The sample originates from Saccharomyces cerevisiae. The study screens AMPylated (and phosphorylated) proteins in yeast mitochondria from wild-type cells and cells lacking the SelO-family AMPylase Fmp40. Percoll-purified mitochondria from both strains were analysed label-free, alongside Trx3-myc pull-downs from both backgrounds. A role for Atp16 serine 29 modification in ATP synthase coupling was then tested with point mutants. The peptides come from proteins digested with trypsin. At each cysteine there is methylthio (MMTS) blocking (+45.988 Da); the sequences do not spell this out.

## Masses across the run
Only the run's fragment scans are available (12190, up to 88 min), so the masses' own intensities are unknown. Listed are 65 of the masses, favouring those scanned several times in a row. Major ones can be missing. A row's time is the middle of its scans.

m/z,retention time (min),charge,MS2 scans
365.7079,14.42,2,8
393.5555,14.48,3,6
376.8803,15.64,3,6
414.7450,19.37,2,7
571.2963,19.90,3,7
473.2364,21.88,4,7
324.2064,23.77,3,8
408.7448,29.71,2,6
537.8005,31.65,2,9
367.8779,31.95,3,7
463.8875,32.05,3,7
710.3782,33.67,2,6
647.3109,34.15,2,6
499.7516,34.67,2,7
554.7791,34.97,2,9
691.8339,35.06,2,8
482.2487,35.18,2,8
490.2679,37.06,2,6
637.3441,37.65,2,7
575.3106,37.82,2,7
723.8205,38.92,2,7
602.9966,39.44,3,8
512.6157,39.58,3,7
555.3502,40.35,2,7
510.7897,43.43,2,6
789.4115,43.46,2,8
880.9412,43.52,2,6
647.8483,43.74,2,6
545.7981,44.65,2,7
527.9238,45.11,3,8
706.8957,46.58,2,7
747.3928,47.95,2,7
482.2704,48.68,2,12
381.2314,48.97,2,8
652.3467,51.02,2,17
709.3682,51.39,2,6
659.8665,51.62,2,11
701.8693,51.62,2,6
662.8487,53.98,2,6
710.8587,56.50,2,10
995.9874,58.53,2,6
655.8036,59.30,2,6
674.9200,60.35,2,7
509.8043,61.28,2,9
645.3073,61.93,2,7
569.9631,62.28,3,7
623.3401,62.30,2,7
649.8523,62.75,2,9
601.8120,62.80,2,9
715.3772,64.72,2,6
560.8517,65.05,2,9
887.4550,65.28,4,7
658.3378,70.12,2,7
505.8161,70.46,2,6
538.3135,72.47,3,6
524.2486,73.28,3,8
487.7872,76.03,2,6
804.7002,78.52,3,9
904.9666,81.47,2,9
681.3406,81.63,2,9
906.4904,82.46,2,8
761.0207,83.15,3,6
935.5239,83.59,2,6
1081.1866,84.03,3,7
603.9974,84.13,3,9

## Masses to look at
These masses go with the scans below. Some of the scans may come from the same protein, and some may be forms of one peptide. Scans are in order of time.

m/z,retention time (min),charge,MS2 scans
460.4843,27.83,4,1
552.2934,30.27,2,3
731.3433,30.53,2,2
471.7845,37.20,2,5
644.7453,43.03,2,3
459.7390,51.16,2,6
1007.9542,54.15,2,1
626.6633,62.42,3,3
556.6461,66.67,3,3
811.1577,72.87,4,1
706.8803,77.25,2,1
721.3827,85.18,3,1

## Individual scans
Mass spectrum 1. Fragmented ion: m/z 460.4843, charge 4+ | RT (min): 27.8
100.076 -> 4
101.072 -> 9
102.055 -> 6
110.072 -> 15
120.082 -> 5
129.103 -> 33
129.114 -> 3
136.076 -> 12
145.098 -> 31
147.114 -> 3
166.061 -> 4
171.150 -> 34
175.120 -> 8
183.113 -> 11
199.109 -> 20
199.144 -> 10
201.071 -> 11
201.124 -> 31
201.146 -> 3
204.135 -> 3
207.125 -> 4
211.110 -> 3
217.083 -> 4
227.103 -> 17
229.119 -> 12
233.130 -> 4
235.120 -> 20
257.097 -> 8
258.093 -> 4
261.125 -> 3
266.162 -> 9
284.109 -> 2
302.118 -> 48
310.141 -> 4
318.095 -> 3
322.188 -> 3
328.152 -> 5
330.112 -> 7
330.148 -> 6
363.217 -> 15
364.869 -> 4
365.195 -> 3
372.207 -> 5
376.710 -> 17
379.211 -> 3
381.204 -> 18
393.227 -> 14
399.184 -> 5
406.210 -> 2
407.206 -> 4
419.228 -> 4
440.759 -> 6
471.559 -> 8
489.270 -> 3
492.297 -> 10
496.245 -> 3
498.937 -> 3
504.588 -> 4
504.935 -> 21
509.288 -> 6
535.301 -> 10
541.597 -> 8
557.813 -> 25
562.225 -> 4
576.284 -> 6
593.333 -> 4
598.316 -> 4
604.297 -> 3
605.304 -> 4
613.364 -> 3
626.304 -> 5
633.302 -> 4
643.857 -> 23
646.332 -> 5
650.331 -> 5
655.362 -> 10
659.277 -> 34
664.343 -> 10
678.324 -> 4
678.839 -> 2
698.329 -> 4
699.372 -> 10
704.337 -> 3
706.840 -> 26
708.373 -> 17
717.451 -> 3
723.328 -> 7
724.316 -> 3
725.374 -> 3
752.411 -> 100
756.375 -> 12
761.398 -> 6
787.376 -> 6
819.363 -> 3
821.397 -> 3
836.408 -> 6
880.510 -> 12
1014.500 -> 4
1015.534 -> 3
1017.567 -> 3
Fragment annotation: y1 +R at 175.120; y4 +CHT at 562.225; y5 +P at 659.277; y6 +K at 787.376; y8 +NL at 1014.500; y9 2+ +H at 576.284; y11 2+ +GF at 678.324; y12 2+ +G at 706.840; y12 3+ at 471.559; y13 2+ +V at 756.375; y13 3+ at 504.588; b2 +VV at 199.144; y12-NH3 2+ at 698.329; a2 at 171.150; imm(E) at 102.055; imm(H) at 110.072; imm(F) at 120.082; imm(R) at 129.114
What it could be:
1. VVEVGGFHNLKPCHTR, probability 99%
Source protein: Glycerol-3-phosphate dehydrogenase, mitochondrial (GUT2, P32191)

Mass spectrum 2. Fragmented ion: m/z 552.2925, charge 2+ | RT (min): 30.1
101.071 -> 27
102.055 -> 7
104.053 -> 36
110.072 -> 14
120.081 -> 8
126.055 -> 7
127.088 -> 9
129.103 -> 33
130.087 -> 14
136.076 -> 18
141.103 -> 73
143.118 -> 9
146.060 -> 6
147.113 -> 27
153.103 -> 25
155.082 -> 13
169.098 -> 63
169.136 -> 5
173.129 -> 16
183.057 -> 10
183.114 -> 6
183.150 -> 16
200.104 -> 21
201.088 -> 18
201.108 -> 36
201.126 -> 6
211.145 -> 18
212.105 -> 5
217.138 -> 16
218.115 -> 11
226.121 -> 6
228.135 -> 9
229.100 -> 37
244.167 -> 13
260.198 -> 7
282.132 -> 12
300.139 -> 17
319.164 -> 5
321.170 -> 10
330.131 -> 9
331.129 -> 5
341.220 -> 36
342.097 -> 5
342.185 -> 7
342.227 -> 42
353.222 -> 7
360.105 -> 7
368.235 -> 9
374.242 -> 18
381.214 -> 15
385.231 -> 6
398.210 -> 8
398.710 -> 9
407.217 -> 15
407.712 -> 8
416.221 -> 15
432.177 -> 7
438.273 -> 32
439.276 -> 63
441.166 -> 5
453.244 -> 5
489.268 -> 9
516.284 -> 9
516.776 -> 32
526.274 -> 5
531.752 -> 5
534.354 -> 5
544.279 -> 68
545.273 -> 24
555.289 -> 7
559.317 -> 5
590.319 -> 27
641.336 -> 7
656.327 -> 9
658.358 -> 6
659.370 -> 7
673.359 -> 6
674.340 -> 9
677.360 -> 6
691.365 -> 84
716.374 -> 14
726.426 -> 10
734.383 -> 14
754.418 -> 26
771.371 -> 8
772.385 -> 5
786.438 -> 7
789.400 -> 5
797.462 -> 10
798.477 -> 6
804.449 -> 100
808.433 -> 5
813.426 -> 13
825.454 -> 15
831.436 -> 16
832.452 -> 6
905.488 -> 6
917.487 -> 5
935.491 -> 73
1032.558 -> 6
Fragment annotation: y1 +K at 147.113; y2 +L at 260.198; y3 +N at 374.242; y4 +D at 489.268; y5 +T at 590.319; y6 +T at 691.365; y7 +L at 804.449; y8 +M at 935.491; y9 2+ +P at 516.776; b2 +AP at 169.098; b3 +M at 300.139; y1-H2O at 129.103; y1-NH3 at 130.087; y6-H2O at 673.359; y6-NH3 at 674.340; y7-H2O at 786.438; y8-H2O at 917.487; b3-H2O at 282.132; a2 at 141.103; PML internal at 342.185; TTDN internal at 432.177; PMLTT internal at 544.279; imm(M) at 104.053
What it could be:
1. APMLTTDNLK, probability 99%
Source protein: Glycerol-3-phosphate dehydrogenase, mitochondrial (GUT2, P32191)

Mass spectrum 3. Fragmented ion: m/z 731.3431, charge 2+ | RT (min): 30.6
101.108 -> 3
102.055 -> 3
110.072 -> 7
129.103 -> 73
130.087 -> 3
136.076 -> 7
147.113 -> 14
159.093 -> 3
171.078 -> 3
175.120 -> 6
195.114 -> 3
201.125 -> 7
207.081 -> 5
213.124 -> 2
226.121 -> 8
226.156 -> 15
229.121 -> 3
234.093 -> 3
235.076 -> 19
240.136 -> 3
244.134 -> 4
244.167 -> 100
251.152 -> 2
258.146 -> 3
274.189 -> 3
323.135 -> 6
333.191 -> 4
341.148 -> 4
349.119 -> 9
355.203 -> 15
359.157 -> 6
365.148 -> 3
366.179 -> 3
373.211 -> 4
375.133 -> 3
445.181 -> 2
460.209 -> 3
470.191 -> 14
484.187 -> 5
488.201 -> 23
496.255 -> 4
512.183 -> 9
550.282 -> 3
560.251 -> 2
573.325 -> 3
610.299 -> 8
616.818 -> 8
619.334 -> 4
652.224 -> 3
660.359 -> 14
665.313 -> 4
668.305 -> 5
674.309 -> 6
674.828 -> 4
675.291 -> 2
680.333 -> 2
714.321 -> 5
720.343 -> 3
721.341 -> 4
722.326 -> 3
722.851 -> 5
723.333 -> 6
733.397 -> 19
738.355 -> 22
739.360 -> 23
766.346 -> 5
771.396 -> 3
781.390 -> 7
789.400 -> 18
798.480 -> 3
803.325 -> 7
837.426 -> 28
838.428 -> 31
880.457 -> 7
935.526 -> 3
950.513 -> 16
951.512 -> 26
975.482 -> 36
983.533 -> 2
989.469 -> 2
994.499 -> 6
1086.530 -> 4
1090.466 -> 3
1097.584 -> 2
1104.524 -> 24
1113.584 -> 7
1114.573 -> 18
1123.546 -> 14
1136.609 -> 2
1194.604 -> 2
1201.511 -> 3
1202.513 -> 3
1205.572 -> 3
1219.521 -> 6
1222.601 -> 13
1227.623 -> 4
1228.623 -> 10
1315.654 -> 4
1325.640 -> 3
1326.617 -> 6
Fragment annotation: y1 +R at 175.120; y3 +GT at 333.191; y4 +Y at 496.255; y5 +N at 610.299; y6 +Q at 738.355; y7 +V at 837.426; y8 +L at 950.513; y9 +Y at 1113.584; y10 +N at 1227.623; b2 +M[Oxidation]S at 235.076; b3 +N at 349.119; b4 +Y at 512.183; y6-H2O at 720.343; b2-CH4SO at 171.078; a2 at 207.081; a4 at 484.187; imm(Y) at 136.076
What it could be:
1. M[Oxidation]SNYLVQNYGTR, probability 99%
Source protein: Glycerol-3-phosphate dehydrogenase, mitochondrial (GUT2, P32191)

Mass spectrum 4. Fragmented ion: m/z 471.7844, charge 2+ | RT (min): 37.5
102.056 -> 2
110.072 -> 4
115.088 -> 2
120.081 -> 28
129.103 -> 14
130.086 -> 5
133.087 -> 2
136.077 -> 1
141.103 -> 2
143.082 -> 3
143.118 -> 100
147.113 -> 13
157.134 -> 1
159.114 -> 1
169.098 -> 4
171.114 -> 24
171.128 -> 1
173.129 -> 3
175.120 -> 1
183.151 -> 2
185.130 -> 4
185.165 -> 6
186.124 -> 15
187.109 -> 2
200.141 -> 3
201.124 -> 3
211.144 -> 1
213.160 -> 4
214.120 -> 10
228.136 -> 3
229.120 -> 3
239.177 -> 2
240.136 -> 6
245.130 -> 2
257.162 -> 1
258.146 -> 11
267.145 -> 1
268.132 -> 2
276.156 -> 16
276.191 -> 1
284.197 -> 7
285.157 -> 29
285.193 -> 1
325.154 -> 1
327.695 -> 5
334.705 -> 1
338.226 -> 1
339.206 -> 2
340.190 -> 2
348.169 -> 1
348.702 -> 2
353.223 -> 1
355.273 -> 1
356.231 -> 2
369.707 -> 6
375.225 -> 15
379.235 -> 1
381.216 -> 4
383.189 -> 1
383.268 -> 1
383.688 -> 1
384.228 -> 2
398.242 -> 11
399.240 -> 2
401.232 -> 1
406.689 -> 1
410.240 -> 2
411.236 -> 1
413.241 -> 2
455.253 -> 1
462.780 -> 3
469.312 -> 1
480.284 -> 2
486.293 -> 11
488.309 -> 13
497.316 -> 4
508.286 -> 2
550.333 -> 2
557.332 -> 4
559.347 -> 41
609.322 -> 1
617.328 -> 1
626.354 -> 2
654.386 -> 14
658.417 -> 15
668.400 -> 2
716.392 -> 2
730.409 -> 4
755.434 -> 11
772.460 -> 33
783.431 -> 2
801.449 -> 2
Fragment annotation: y1 +K at 147.113; y2 +E at 276.156; y3 +V at 375.225; y4 +L at 488.309; y5 +A at 559.347; y6 +V at 658.417; y7 +N at 772.460; b2 +GL at 171.114; b3 +N at 285.157; b4 +V at 384.228; y1-H2O at 129.103; y1-NH3 at 130.086; y2-H2O at 258.146; y7-NH3 at 755.434; b3-H2O at 267.145; b3-NH3 at 268.132; b6-H2O at 550.333; a2 at 143.118; a3 at 257.162; a4 at 356.231; p-H2O 2+ at 462.780; AL-CO internal at 157.134; AL internal at 185.130; LV-CO internal at 185.165; NV-CO internal at 186.124; LN-CO internal at 200.141; VE-CO internal at 201.124; LV internal at 213.160; NV internal at 214.120; LN internal at 228.136; VE internal at 229.120; VAL internal at 284.197; VALV internal at 383.268; LNVA internal at 398.242; ALVE internal at 413.241; imm(E) at 102.056
What it could be:
1. GLNVALVEK, probability 99%
Source protein: Glycerol-3-phosphate dehydrogenase, mitochondrial (GUT2, P32191)

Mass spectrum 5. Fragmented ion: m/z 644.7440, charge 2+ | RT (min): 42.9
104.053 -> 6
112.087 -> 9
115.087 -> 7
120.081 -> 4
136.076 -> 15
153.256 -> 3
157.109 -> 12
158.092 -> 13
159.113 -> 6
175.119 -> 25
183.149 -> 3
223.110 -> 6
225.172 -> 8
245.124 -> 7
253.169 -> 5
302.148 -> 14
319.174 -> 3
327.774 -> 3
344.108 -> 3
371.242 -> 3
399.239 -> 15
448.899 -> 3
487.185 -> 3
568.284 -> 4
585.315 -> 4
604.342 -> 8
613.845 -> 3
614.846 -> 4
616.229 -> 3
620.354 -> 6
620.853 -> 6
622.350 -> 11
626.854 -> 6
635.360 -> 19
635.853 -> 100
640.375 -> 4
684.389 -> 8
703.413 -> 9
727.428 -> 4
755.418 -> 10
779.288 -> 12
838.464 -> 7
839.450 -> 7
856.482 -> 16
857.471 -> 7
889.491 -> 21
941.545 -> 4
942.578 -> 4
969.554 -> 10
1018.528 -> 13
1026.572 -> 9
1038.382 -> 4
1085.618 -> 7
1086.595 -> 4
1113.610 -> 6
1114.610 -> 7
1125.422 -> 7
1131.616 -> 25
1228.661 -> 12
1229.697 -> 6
Fragment annotation: y1 +R at 175.119; y3 +YC at 487.185; y4 +E at 616.229; y5 +Y at 779.288; y7 +MQ at 1038.382; y8 +S at 1125.422; y1-H2O at 157.109; y1-NH3 at 158.092; a2 at 223.110; imm(M) at 104.053; imm(R-NH3) at 112.087; imm(Y) at 136.076
What it could be:
1. YSMQYEYCR, probability 99%
Source protein: Glycerol-3-phosphate dehydrogenase, mitochondrial (GUT2, P32191)

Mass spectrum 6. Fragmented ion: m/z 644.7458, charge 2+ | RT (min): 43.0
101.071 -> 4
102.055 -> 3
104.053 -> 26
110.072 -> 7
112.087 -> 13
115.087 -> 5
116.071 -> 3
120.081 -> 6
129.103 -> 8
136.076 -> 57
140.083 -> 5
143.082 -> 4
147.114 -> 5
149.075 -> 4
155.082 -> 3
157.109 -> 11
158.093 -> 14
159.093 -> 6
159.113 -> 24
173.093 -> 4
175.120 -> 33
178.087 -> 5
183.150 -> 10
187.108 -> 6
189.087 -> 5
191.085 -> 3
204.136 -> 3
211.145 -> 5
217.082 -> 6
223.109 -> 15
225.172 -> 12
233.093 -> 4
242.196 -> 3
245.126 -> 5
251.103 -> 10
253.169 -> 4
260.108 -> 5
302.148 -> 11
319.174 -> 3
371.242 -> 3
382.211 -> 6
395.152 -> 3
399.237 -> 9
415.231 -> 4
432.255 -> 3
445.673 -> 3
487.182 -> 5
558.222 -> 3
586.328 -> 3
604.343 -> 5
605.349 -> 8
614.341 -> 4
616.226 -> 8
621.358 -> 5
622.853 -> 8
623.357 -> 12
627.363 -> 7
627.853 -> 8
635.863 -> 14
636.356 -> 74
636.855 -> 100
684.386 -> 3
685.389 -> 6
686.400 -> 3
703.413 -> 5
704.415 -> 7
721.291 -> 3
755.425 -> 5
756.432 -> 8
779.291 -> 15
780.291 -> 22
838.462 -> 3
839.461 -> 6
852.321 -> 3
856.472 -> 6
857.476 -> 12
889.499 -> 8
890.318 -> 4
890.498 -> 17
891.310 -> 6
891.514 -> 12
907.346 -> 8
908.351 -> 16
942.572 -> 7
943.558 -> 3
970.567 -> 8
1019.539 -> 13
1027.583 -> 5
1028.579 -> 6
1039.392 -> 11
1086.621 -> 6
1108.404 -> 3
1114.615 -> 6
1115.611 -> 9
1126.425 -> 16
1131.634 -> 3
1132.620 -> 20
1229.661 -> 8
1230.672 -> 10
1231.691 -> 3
The same precursor as scan 5 and at about the same time. Recurring here: scan 5's y1, y3, y4 and y5.
Fragment annotation: y1 +R at 175.120; y3 +YC at 487.182; y4 +E at 616.226; y5 +Y at 779.291; y6 +Q at 907.346; b2 +YS at 251.103; y1-H2O at 157.109; y1-NH3 at 158.093; y6-NH3 at 890.318; y8-NH3 at 1108.404; b2-H2O at 233.093; a2 at 223.109; imm(Q) at 101.071; imm(E) at 102.055; imm(M) at 104.053; imm(R-NH3) at 112.087; imm(Y) at 136.076
What it could be:
1. YSMQYEYCR, probability 99%
Source protein: Glycerol-3-phosphate dehydrogenase, mitochondrial (GUT2, P32191)

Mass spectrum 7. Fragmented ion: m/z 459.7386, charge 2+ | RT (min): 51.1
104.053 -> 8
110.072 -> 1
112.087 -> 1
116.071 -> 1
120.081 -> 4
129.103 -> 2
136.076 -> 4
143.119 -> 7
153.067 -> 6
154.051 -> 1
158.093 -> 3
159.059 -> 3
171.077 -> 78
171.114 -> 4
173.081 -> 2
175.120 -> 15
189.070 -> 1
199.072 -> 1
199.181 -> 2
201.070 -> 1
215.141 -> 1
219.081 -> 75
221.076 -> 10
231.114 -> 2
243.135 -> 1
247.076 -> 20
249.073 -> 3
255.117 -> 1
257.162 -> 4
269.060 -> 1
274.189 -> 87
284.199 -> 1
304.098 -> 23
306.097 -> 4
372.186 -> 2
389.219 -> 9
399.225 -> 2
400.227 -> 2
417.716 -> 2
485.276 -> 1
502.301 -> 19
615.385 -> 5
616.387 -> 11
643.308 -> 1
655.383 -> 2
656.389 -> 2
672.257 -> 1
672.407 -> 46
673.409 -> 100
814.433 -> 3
Fragment annotation: y1 +R at 175.120; y2 +V at 274.189; y3 +D at 389.219; y4 +L at 502.301; y5 +L at 615.385; y6 +G at 672.407; b2 +DM at 247.076; b3 +G at 304.098; y1-NH3 at 158.093; y2-NH3 at 257.162; y3-NH3 at 372.186; y4-NH3 at 485.276; y6-NH3 at 655.383; a2 at 219.081; GL-CO internal at 143.119; GL internal at 171.114; MG internal at 189.070; GLL internal at 284.199; GLLD internal at 399.225; imm(M) at 104.053; imm(R-NH3) at 112.087
What it could be:
1. DMGLLDVR, probability 99%
Source protein: Glycerol-3-phosphate dehydrogenase, mitochondrial (GUT2, P32191)

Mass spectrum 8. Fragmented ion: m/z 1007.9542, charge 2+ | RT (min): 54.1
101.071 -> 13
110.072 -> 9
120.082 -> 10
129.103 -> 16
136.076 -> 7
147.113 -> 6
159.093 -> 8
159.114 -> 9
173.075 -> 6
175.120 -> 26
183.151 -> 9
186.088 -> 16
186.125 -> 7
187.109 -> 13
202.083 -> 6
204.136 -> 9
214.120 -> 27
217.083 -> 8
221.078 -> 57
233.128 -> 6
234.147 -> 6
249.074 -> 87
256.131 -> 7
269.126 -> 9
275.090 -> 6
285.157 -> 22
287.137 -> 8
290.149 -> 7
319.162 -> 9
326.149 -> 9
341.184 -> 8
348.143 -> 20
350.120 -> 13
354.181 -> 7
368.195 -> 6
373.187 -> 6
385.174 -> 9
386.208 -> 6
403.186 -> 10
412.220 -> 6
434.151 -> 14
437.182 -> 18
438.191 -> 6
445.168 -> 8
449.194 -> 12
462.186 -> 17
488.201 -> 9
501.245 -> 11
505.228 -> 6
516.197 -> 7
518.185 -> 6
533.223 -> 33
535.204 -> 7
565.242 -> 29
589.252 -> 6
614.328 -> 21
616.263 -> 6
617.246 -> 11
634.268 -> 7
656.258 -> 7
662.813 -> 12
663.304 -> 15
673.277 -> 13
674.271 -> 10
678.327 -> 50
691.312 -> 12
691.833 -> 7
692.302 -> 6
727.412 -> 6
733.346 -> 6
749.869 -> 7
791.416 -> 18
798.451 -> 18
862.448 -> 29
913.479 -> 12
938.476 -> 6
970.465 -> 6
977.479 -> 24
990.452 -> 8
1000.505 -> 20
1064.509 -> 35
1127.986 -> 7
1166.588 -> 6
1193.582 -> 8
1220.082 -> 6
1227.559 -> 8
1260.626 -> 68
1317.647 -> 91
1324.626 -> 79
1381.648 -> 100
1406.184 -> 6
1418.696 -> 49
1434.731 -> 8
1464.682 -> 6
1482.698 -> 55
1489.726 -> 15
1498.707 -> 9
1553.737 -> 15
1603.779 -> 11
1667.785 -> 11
Fragment annotation: y1 +R at 175.120; y2 +D at 290.149; y3 +M[Oxidation] at 437.182; y4 +Q at 565.242; y5 +L at 678.327; y6 +I at 791.416; y7 +A at 862.448; y8 +D at 977.479; y9 +S at 1064.509; y11 +PY at 1324.626; y11 2+ at 662.813; y12 +G at 1381.648; y13 +T at 1482.698; y14 +A at 1553.737; y15 +N at 1667.785; b2 +CV at 249.074; b3 +V at 348.143; b4 +N at 462.186; b5 +A at 533.223; b6 +T at 634.268; y3-CH4SO at 373.187; y4-CH4SO at 501.245; y5-CH4SO at 614.328; y6-CH4SO at 727.412; y7-CH4SO at 798.451; y8-CH4SO at 913.479; y9-CH4SO at 1000.505; y11-CH4SO at 1260.626; y12-CH4SO at 1317.647; y13-CH4SO at 1418.696; y13-H2O at 1464.682; y13-NH3 2+ at 733.346; y14-CH4SO at 1489.726; y15-CH4SO at 1603.779; b5-NH3 at 516.197; b6-H2O at 616.263; b6-NH3 at 617.246; b7-H2O at 673.277; b7-NH3 at 674.271; a2 at 221.078; a5 at 505.228; NA internal at 186.088; VN-CO internal at 186.125; VN internal at 214.120; TGP internal at 256.131; NAT-H2O internal at 269.126; VNA internal at 285.157; NAT internal at 287.137; VNAT internal at 386.208; imm(Q) at 101.071; imm(Y) at 136.076
What it could be:
1. CVVNATGPYSDAILQM[Oxidation]DR, probability 99%
Source protein: Glycerol-3-phosphate dehydrogenase, mitochondrial (GUT2, P32191)

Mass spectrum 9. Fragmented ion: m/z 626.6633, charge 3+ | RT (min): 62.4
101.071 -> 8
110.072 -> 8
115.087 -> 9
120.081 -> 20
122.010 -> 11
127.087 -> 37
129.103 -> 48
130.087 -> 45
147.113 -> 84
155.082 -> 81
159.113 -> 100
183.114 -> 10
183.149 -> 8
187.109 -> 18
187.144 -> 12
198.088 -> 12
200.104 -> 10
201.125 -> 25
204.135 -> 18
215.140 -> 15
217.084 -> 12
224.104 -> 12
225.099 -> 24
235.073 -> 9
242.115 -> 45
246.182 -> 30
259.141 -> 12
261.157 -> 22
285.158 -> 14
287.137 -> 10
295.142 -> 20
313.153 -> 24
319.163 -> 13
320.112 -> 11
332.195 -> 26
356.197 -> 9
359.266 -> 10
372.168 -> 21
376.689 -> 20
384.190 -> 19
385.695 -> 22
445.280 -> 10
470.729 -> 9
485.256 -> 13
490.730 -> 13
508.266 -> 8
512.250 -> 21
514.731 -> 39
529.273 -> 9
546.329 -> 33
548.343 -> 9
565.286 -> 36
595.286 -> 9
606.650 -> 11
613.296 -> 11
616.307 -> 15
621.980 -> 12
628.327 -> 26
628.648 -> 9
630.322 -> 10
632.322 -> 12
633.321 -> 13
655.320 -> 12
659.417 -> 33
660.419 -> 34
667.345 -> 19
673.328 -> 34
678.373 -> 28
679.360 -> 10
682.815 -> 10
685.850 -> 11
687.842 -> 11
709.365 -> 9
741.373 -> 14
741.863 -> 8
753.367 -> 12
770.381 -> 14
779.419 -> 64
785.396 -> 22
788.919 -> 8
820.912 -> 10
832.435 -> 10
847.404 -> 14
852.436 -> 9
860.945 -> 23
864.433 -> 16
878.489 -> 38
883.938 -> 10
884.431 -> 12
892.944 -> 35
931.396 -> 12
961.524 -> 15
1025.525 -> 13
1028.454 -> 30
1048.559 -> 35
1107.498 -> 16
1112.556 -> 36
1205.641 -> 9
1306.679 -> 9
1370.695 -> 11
Fragment annotation: y1 +K at 147.113; y2 +G at 204.135; y3 +G at 261.157; y4 +A at 332.195; y5 +I at 445.280; y6 +T at 546.329; y7 +I at 659.417; b2 +SH at 225.099; b3 +F at 372.168; b4 +L at 485.256; b5 +F at 632.322; y1-H2O at 129.103; y1-NH3 at 130.087; y2-NH3 at 187.109; imm(H) at 110.072; imm(F) at 120.081
What it could be:
1. SHFLFTSDNGLITIAGGK, probability 99%
Source protein: Glycerol-3-phosphate dehydrogenase, mitochondrial (GUT2, P32191)

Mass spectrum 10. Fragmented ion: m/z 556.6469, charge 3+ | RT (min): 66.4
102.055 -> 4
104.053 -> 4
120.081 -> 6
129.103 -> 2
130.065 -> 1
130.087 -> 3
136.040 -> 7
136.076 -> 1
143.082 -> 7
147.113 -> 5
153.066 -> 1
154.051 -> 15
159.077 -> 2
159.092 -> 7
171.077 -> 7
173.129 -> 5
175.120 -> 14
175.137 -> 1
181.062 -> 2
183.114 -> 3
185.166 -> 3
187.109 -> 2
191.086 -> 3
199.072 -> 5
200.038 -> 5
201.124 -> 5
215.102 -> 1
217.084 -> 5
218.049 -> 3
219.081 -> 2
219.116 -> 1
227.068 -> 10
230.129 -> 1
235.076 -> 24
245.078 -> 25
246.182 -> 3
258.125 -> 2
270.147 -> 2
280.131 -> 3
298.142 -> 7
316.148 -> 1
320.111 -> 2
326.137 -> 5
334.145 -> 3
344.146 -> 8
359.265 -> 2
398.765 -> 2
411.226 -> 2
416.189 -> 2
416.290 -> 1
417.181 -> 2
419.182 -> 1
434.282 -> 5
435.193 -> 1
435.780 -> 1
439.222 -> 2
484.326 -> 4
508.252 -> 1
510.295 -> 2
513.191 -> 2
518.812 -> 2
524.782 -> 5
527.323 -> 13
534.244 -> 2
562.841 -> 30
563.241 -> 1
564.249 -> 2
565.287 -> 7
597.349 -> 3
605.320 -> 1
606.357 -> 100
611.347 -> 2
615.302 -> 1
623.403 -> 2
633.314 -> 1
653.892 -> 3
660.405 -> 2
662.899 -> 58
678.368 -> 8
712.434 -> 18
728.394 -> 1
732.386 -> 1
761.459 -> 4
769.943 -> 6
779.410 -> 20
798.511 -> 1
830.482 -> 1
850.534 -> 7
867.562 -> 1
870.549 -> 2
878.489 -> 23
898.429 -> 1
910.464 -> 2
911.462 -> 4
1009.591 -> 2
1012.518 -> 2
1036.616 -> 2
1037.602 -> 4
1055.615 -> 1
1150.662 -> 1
Fragment annotation: y1 +R at 175.120; y4 +PLV at 484.326; y7 2+ +GVR at 398.765; y8 +A at 867.562; y8 2+ at 434.282; y9 2+ +W at 527.323; y10 2+ +A at 562.841; y11 2+ +S at 606.357; y12 2+ +L at 662.899; y13 2+ +V at 712.434; y14 2+ +D at 769.943; b2 +ED at 245.078; b3 +V at 344.146; b6 +LSA at 615.302; y5-NH3 at 623.403; y8-NH3 at 850.534; y9-NH3 at 1036.616; y9-NH3 2+ at 518.812; y11-H2O 2+ at 597.349; y12-H2O 2+ at 653.892; b2-H2O at 227.068; b3-H2O at 326.137; b4-H2O at 439.222; a1 at 102.055; a2 at 217.084; a3 at 316.148; SA internal at 159.077; LS-CO internal at 173.129; LS-H2O internal at 183.114; DV-CO internal at 187.109; LS internal at 201.124; DV internal at 215.102; AW-CO internal at 230.129; AW internal at 258.125; imm(W) at 159.092
What it could be:
1. EDVLSAWAGVRPLVR, probability 99%
Source protein: Glycerol-3-phosphate dehydrogenase, mitochondrial (GUT2, P32191)

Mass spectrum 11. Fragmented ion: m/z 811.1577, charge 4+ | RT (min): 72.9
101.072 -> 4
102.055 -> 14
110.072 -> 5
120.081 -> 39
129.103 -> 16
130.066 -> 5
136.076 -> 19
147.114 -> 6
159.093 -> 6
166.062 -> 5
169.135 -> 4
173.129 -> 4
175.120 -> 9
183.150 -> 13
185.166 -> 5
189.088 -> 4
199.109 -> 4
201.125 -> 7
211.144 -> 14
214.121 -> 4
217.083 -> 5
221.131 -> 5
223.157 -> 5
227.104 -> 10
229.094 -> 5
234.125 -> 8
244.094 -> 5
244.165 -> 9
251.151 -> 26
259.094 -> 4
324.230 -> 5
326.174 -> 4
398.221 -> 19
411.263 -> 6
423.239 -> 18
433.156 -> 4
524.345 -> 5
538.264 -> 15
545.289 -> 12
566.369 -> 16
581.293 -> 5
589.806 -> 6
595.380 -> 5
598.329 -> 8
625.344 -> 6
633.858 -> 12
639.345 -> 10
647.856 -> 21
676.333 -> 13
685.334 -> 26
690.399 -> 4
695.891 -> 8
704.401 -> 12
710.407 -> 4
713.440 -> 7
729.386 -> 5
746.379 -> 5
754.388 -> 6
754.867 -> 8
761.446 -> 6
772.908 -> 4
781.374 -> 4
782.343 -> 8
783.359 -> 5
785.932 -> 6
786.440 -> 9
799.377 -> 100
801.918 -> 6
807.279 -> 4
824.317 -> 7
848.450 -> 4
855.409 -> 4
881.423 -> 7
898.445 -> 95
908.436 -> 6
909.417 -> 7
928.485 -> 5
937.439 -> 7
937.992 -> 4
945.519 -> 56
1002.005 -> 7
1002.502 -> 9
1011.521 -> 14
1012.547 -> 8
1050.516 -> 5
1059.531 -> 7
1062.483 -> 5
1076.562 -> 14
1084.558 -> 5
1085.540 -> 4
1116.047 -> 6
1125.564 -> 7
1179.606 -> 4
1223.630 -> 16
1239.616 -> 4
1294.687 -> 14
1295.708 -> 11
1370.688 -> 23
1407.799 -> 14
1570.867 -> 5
Fragment annotation: y1 +R at 175.120; y3 +TF at 423.239; y4 +D at 538.264; y5 +F at 685.334; y6 +N at 799.377; y7 +V at 898.445; y8 +L at 1011.521; y9 +N at 1125.564; y10 +N at 1239.616; b2 +LP at 211.144; b3 +L at 324.230; b4 +S at 411.263; b5 +L at 524.345; b6 +A at 595.380; b7 +D at 710.407; b11 2+ at 598.329; b12 +V at 1294.687; b12 2+ at 647.856; b13 +I at 1407.799; b13 2+ at 704.401; b14 +Y at 1570.867; b14 2+ at 785.932; b18 2+ at 1002.005; b20 2+ +NN at 1116.047; y6-H2O at 781.374; y6-NH3 at 782.343; y7-NH3 at 881.423; y15-NH3 2+ at 909.417; b11-NH3 2+ at 589.806; b12-NH3 2+ at 639.345; b13-NH3 2+ at 695.891; b17-H2O 2+ at 928.485; b19-NH3 2+ at 1050.516; a2 at 183.150; LS-CO internal at 173.129; SE-CO internal at 189.088; LS internal at 201.125; NV internal at 214.121; SE internal at 217.083; NN internal at 229.094; EN internal at 244.094; EE internal at 259.094; SSEE internal at 433.156; imm(E) at 102.055; imm(F) at 120.081; imm(Y) at 136.076; b14 2+ isotope at 786.440; b18 2+ isotope at 1002.502
What it could be:
1. LPLSLADKENNVIYSSEENNLVNFDTFR, probability 99%
Source protein: Glycerol-3-phosphate dehydrogenase, mitochondrial (GUT2, P32191)

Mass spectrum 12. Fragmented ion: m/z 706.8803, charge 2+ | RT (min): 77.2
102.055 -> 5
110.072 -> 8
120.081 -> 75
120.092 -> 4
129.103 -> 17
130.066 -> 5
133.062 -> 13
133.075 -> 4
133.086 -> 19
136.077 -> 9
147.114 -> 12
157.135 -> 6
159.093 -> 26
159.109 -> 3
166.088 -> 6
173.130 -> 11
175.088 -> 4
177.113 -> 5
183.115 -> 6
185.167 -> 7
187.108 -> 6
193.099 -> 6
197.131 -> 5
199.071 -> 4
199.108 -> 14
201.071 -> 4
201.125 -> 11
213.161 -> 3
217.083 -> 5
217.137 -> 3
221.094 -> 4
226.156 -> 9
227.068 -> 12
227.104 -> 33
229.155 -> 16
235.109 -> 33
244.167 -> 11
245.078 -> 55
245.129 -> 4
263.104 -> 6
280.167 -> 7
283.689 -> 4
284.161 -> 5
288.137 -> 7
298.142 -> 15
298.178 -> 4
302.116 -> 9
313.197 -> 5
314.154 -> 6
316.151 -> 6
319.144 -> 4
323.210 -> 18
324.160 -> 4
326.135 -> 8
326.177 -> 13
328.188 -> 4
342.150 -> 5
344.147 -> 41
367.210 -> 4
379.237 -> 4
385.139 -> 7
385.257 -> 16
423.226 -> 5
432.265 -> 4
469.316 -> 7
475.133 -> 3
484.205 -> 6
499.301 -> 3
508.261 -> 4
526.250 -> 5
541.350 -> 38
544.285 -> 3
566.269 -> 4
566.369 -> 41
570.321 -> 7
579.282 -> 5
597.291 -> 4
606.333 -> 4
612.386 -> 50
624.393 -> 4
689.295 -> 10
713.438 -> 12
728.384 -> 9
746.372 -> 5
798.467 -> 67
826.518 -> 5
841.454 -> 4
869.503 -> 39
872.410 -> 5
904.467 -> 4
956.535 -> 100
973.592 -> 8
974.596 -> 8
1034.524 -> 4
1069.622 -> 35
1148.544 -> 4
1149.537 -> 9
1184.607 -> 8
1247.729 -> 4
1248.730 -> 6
Relative to scan 10, this peptide measures about 255.17 Da lighter. Recurring here: scan 10's b2 and b3. Moved by the same mass: scan 10's y4 to 229.155 (y2 here), y8 to 612.386 (y6 here).
Fragment annotation: y2 +PL at 229.155; y3 +R at 385.257; y5 +GV at 541.350; y6 +A at 612.386; y7 +W at 798.467; y8 +A at 869.503; y9 +S at 956.535; y10 +L at 1069.622; b2 +ED at 245.078; b3 +V at 344.147; b8 at 872.410; b11 +GVR at 1184.607; b2-H2O at 227.068; b3-H2O at 326.135; b5-H2O at 526.250; b6-H2O at 597.291; a1 at 102.055; a2 at 217.083; a3 at 316.151; LS-CO internal at 173.130; LS-H2O internal at 183.115; VL-CO internal at 185.167; LS internal at 201.125; VL internal at 213.161; GVR internal at 313.197; DVL internal at 328.188; imm(W) at 159.093
What it could be:
1. EDVLSAWAGVRPL, probability 99%
Source protein: Glycerol-3-phosphate dehydrogenase, mitochondrial (GUT2, P32191)

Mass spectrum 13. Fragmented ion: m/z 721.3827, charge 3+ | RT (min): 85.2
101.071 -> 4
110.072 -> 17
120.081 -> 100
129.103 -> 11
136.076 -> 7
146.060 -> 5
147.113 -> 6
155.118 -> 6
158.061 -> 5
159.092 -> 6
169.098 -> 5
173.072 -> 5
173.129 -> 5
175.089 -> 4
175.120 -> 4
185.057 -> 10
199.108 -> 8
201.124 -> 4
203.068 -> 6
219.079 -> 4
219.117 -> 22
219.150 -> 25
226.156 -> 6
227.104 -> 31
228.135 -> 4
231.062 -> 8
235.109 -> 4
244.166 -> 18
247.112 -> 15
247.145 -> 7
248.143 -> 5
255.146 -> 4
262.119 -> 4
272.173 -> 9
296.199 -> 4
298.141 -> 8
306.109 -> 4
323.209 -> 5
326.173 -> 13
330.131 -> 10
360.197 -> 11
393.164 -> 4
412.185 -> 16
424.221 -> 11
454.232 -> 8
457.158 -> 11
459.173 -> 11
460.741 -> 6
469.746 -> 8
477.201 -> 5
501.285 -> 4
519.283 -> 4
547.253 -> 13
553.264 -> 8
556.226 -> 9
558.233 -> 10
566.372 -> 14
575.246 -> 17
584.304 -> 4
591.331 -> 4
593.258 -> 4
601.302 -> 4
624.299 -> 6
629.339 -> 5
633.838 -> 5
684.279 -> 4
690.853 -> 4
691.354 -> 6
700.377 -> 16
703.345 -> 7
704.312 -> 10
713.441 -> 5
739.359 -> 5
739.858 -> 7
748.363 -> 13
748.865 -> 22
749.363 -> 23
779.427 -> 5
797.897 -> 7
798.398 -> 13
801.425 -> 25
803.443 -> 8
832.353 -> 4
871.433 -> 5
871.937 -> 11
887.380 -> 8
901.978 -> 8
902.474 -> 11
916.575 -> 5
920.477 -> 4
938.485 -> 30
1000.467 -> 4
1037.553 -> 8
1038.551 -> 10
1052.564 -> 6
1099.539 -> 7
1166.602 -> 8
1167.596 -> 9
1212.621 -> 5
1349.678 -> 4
Fragment annotation: y1 +K at 147.113; y2 +P at 244.166; y3 +C at 393.164; y4 +Y at 556.226; y7 +PSF at 887.380; y8 +L at 1000.467; y9 +V at 1099.539; y10 +I at 1212.621; y11 +H at 1349.678; y16 2+ at 901.978; b2 +M[Oxidation]V at 247.112; b3 +I at 360.197; y1-H2O at 129.103; y2-H2O at 226.156; b3-CH4SO at 296.199; a2 at 219.117; PSIGVH internal at 591.331; imm(H) at 110.072; imm(F) at 120.081; imm(Y) at 136.076; y16 2+ isotope at 902.474
What it could be:
1. M[Oxidation]VIPSIGVHIVLPSFYCPK, probability 90%
Source protein: Glycerol-3-phosphate dehydrogenase, mitochondrial (GUT2, P32191)

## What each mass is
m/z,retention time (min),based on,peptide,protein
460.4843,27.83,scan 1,VVEVGGFHNLKPCHTR,GUT2
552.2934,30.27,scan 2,APMLTTDNLK,GUT2
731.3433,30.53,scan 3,M[Oxidation]SNYLVQNYGTR,GUT2
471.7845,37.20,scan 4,GLNVALVEK,GUT2
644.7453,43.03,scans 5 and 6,YSMQYEYCR,GUT2
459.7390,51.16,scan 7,DMGLLDVR,GUT2
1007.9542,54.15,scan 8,CVVNATGPYSDAILQM[Oxidation]DR,GUT2
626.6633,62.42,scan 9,SHFLFTSDNGLITIAGGK,GUT2
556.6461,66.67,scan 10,EDVLSAWAGVRPLVR,GUT2
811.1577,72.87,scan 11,LPLSLADKENNVIYSSEENNLVNFDTFR,GUT2
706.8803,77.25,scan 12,EDVLSAWAGVRPL,GUT2
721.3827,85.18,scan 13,M[Oxidation]VIPSIGVHIVLPSFYCPK,GUT2

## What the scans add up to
- Scans 1, 2, 3, 4, 5, 6, 7, 8, 9, 10, 11, 12 and 13: 12 peptides of Glycerol-3-phosphate dehydrogenase, mitochondrial (GUT2, P32191). These scans cover residues 90-98, 202-211, 279-296, 326-352, 409-423, 444-461, 476-491, 519-530, 546-573 and 583-591 of its 649 residues.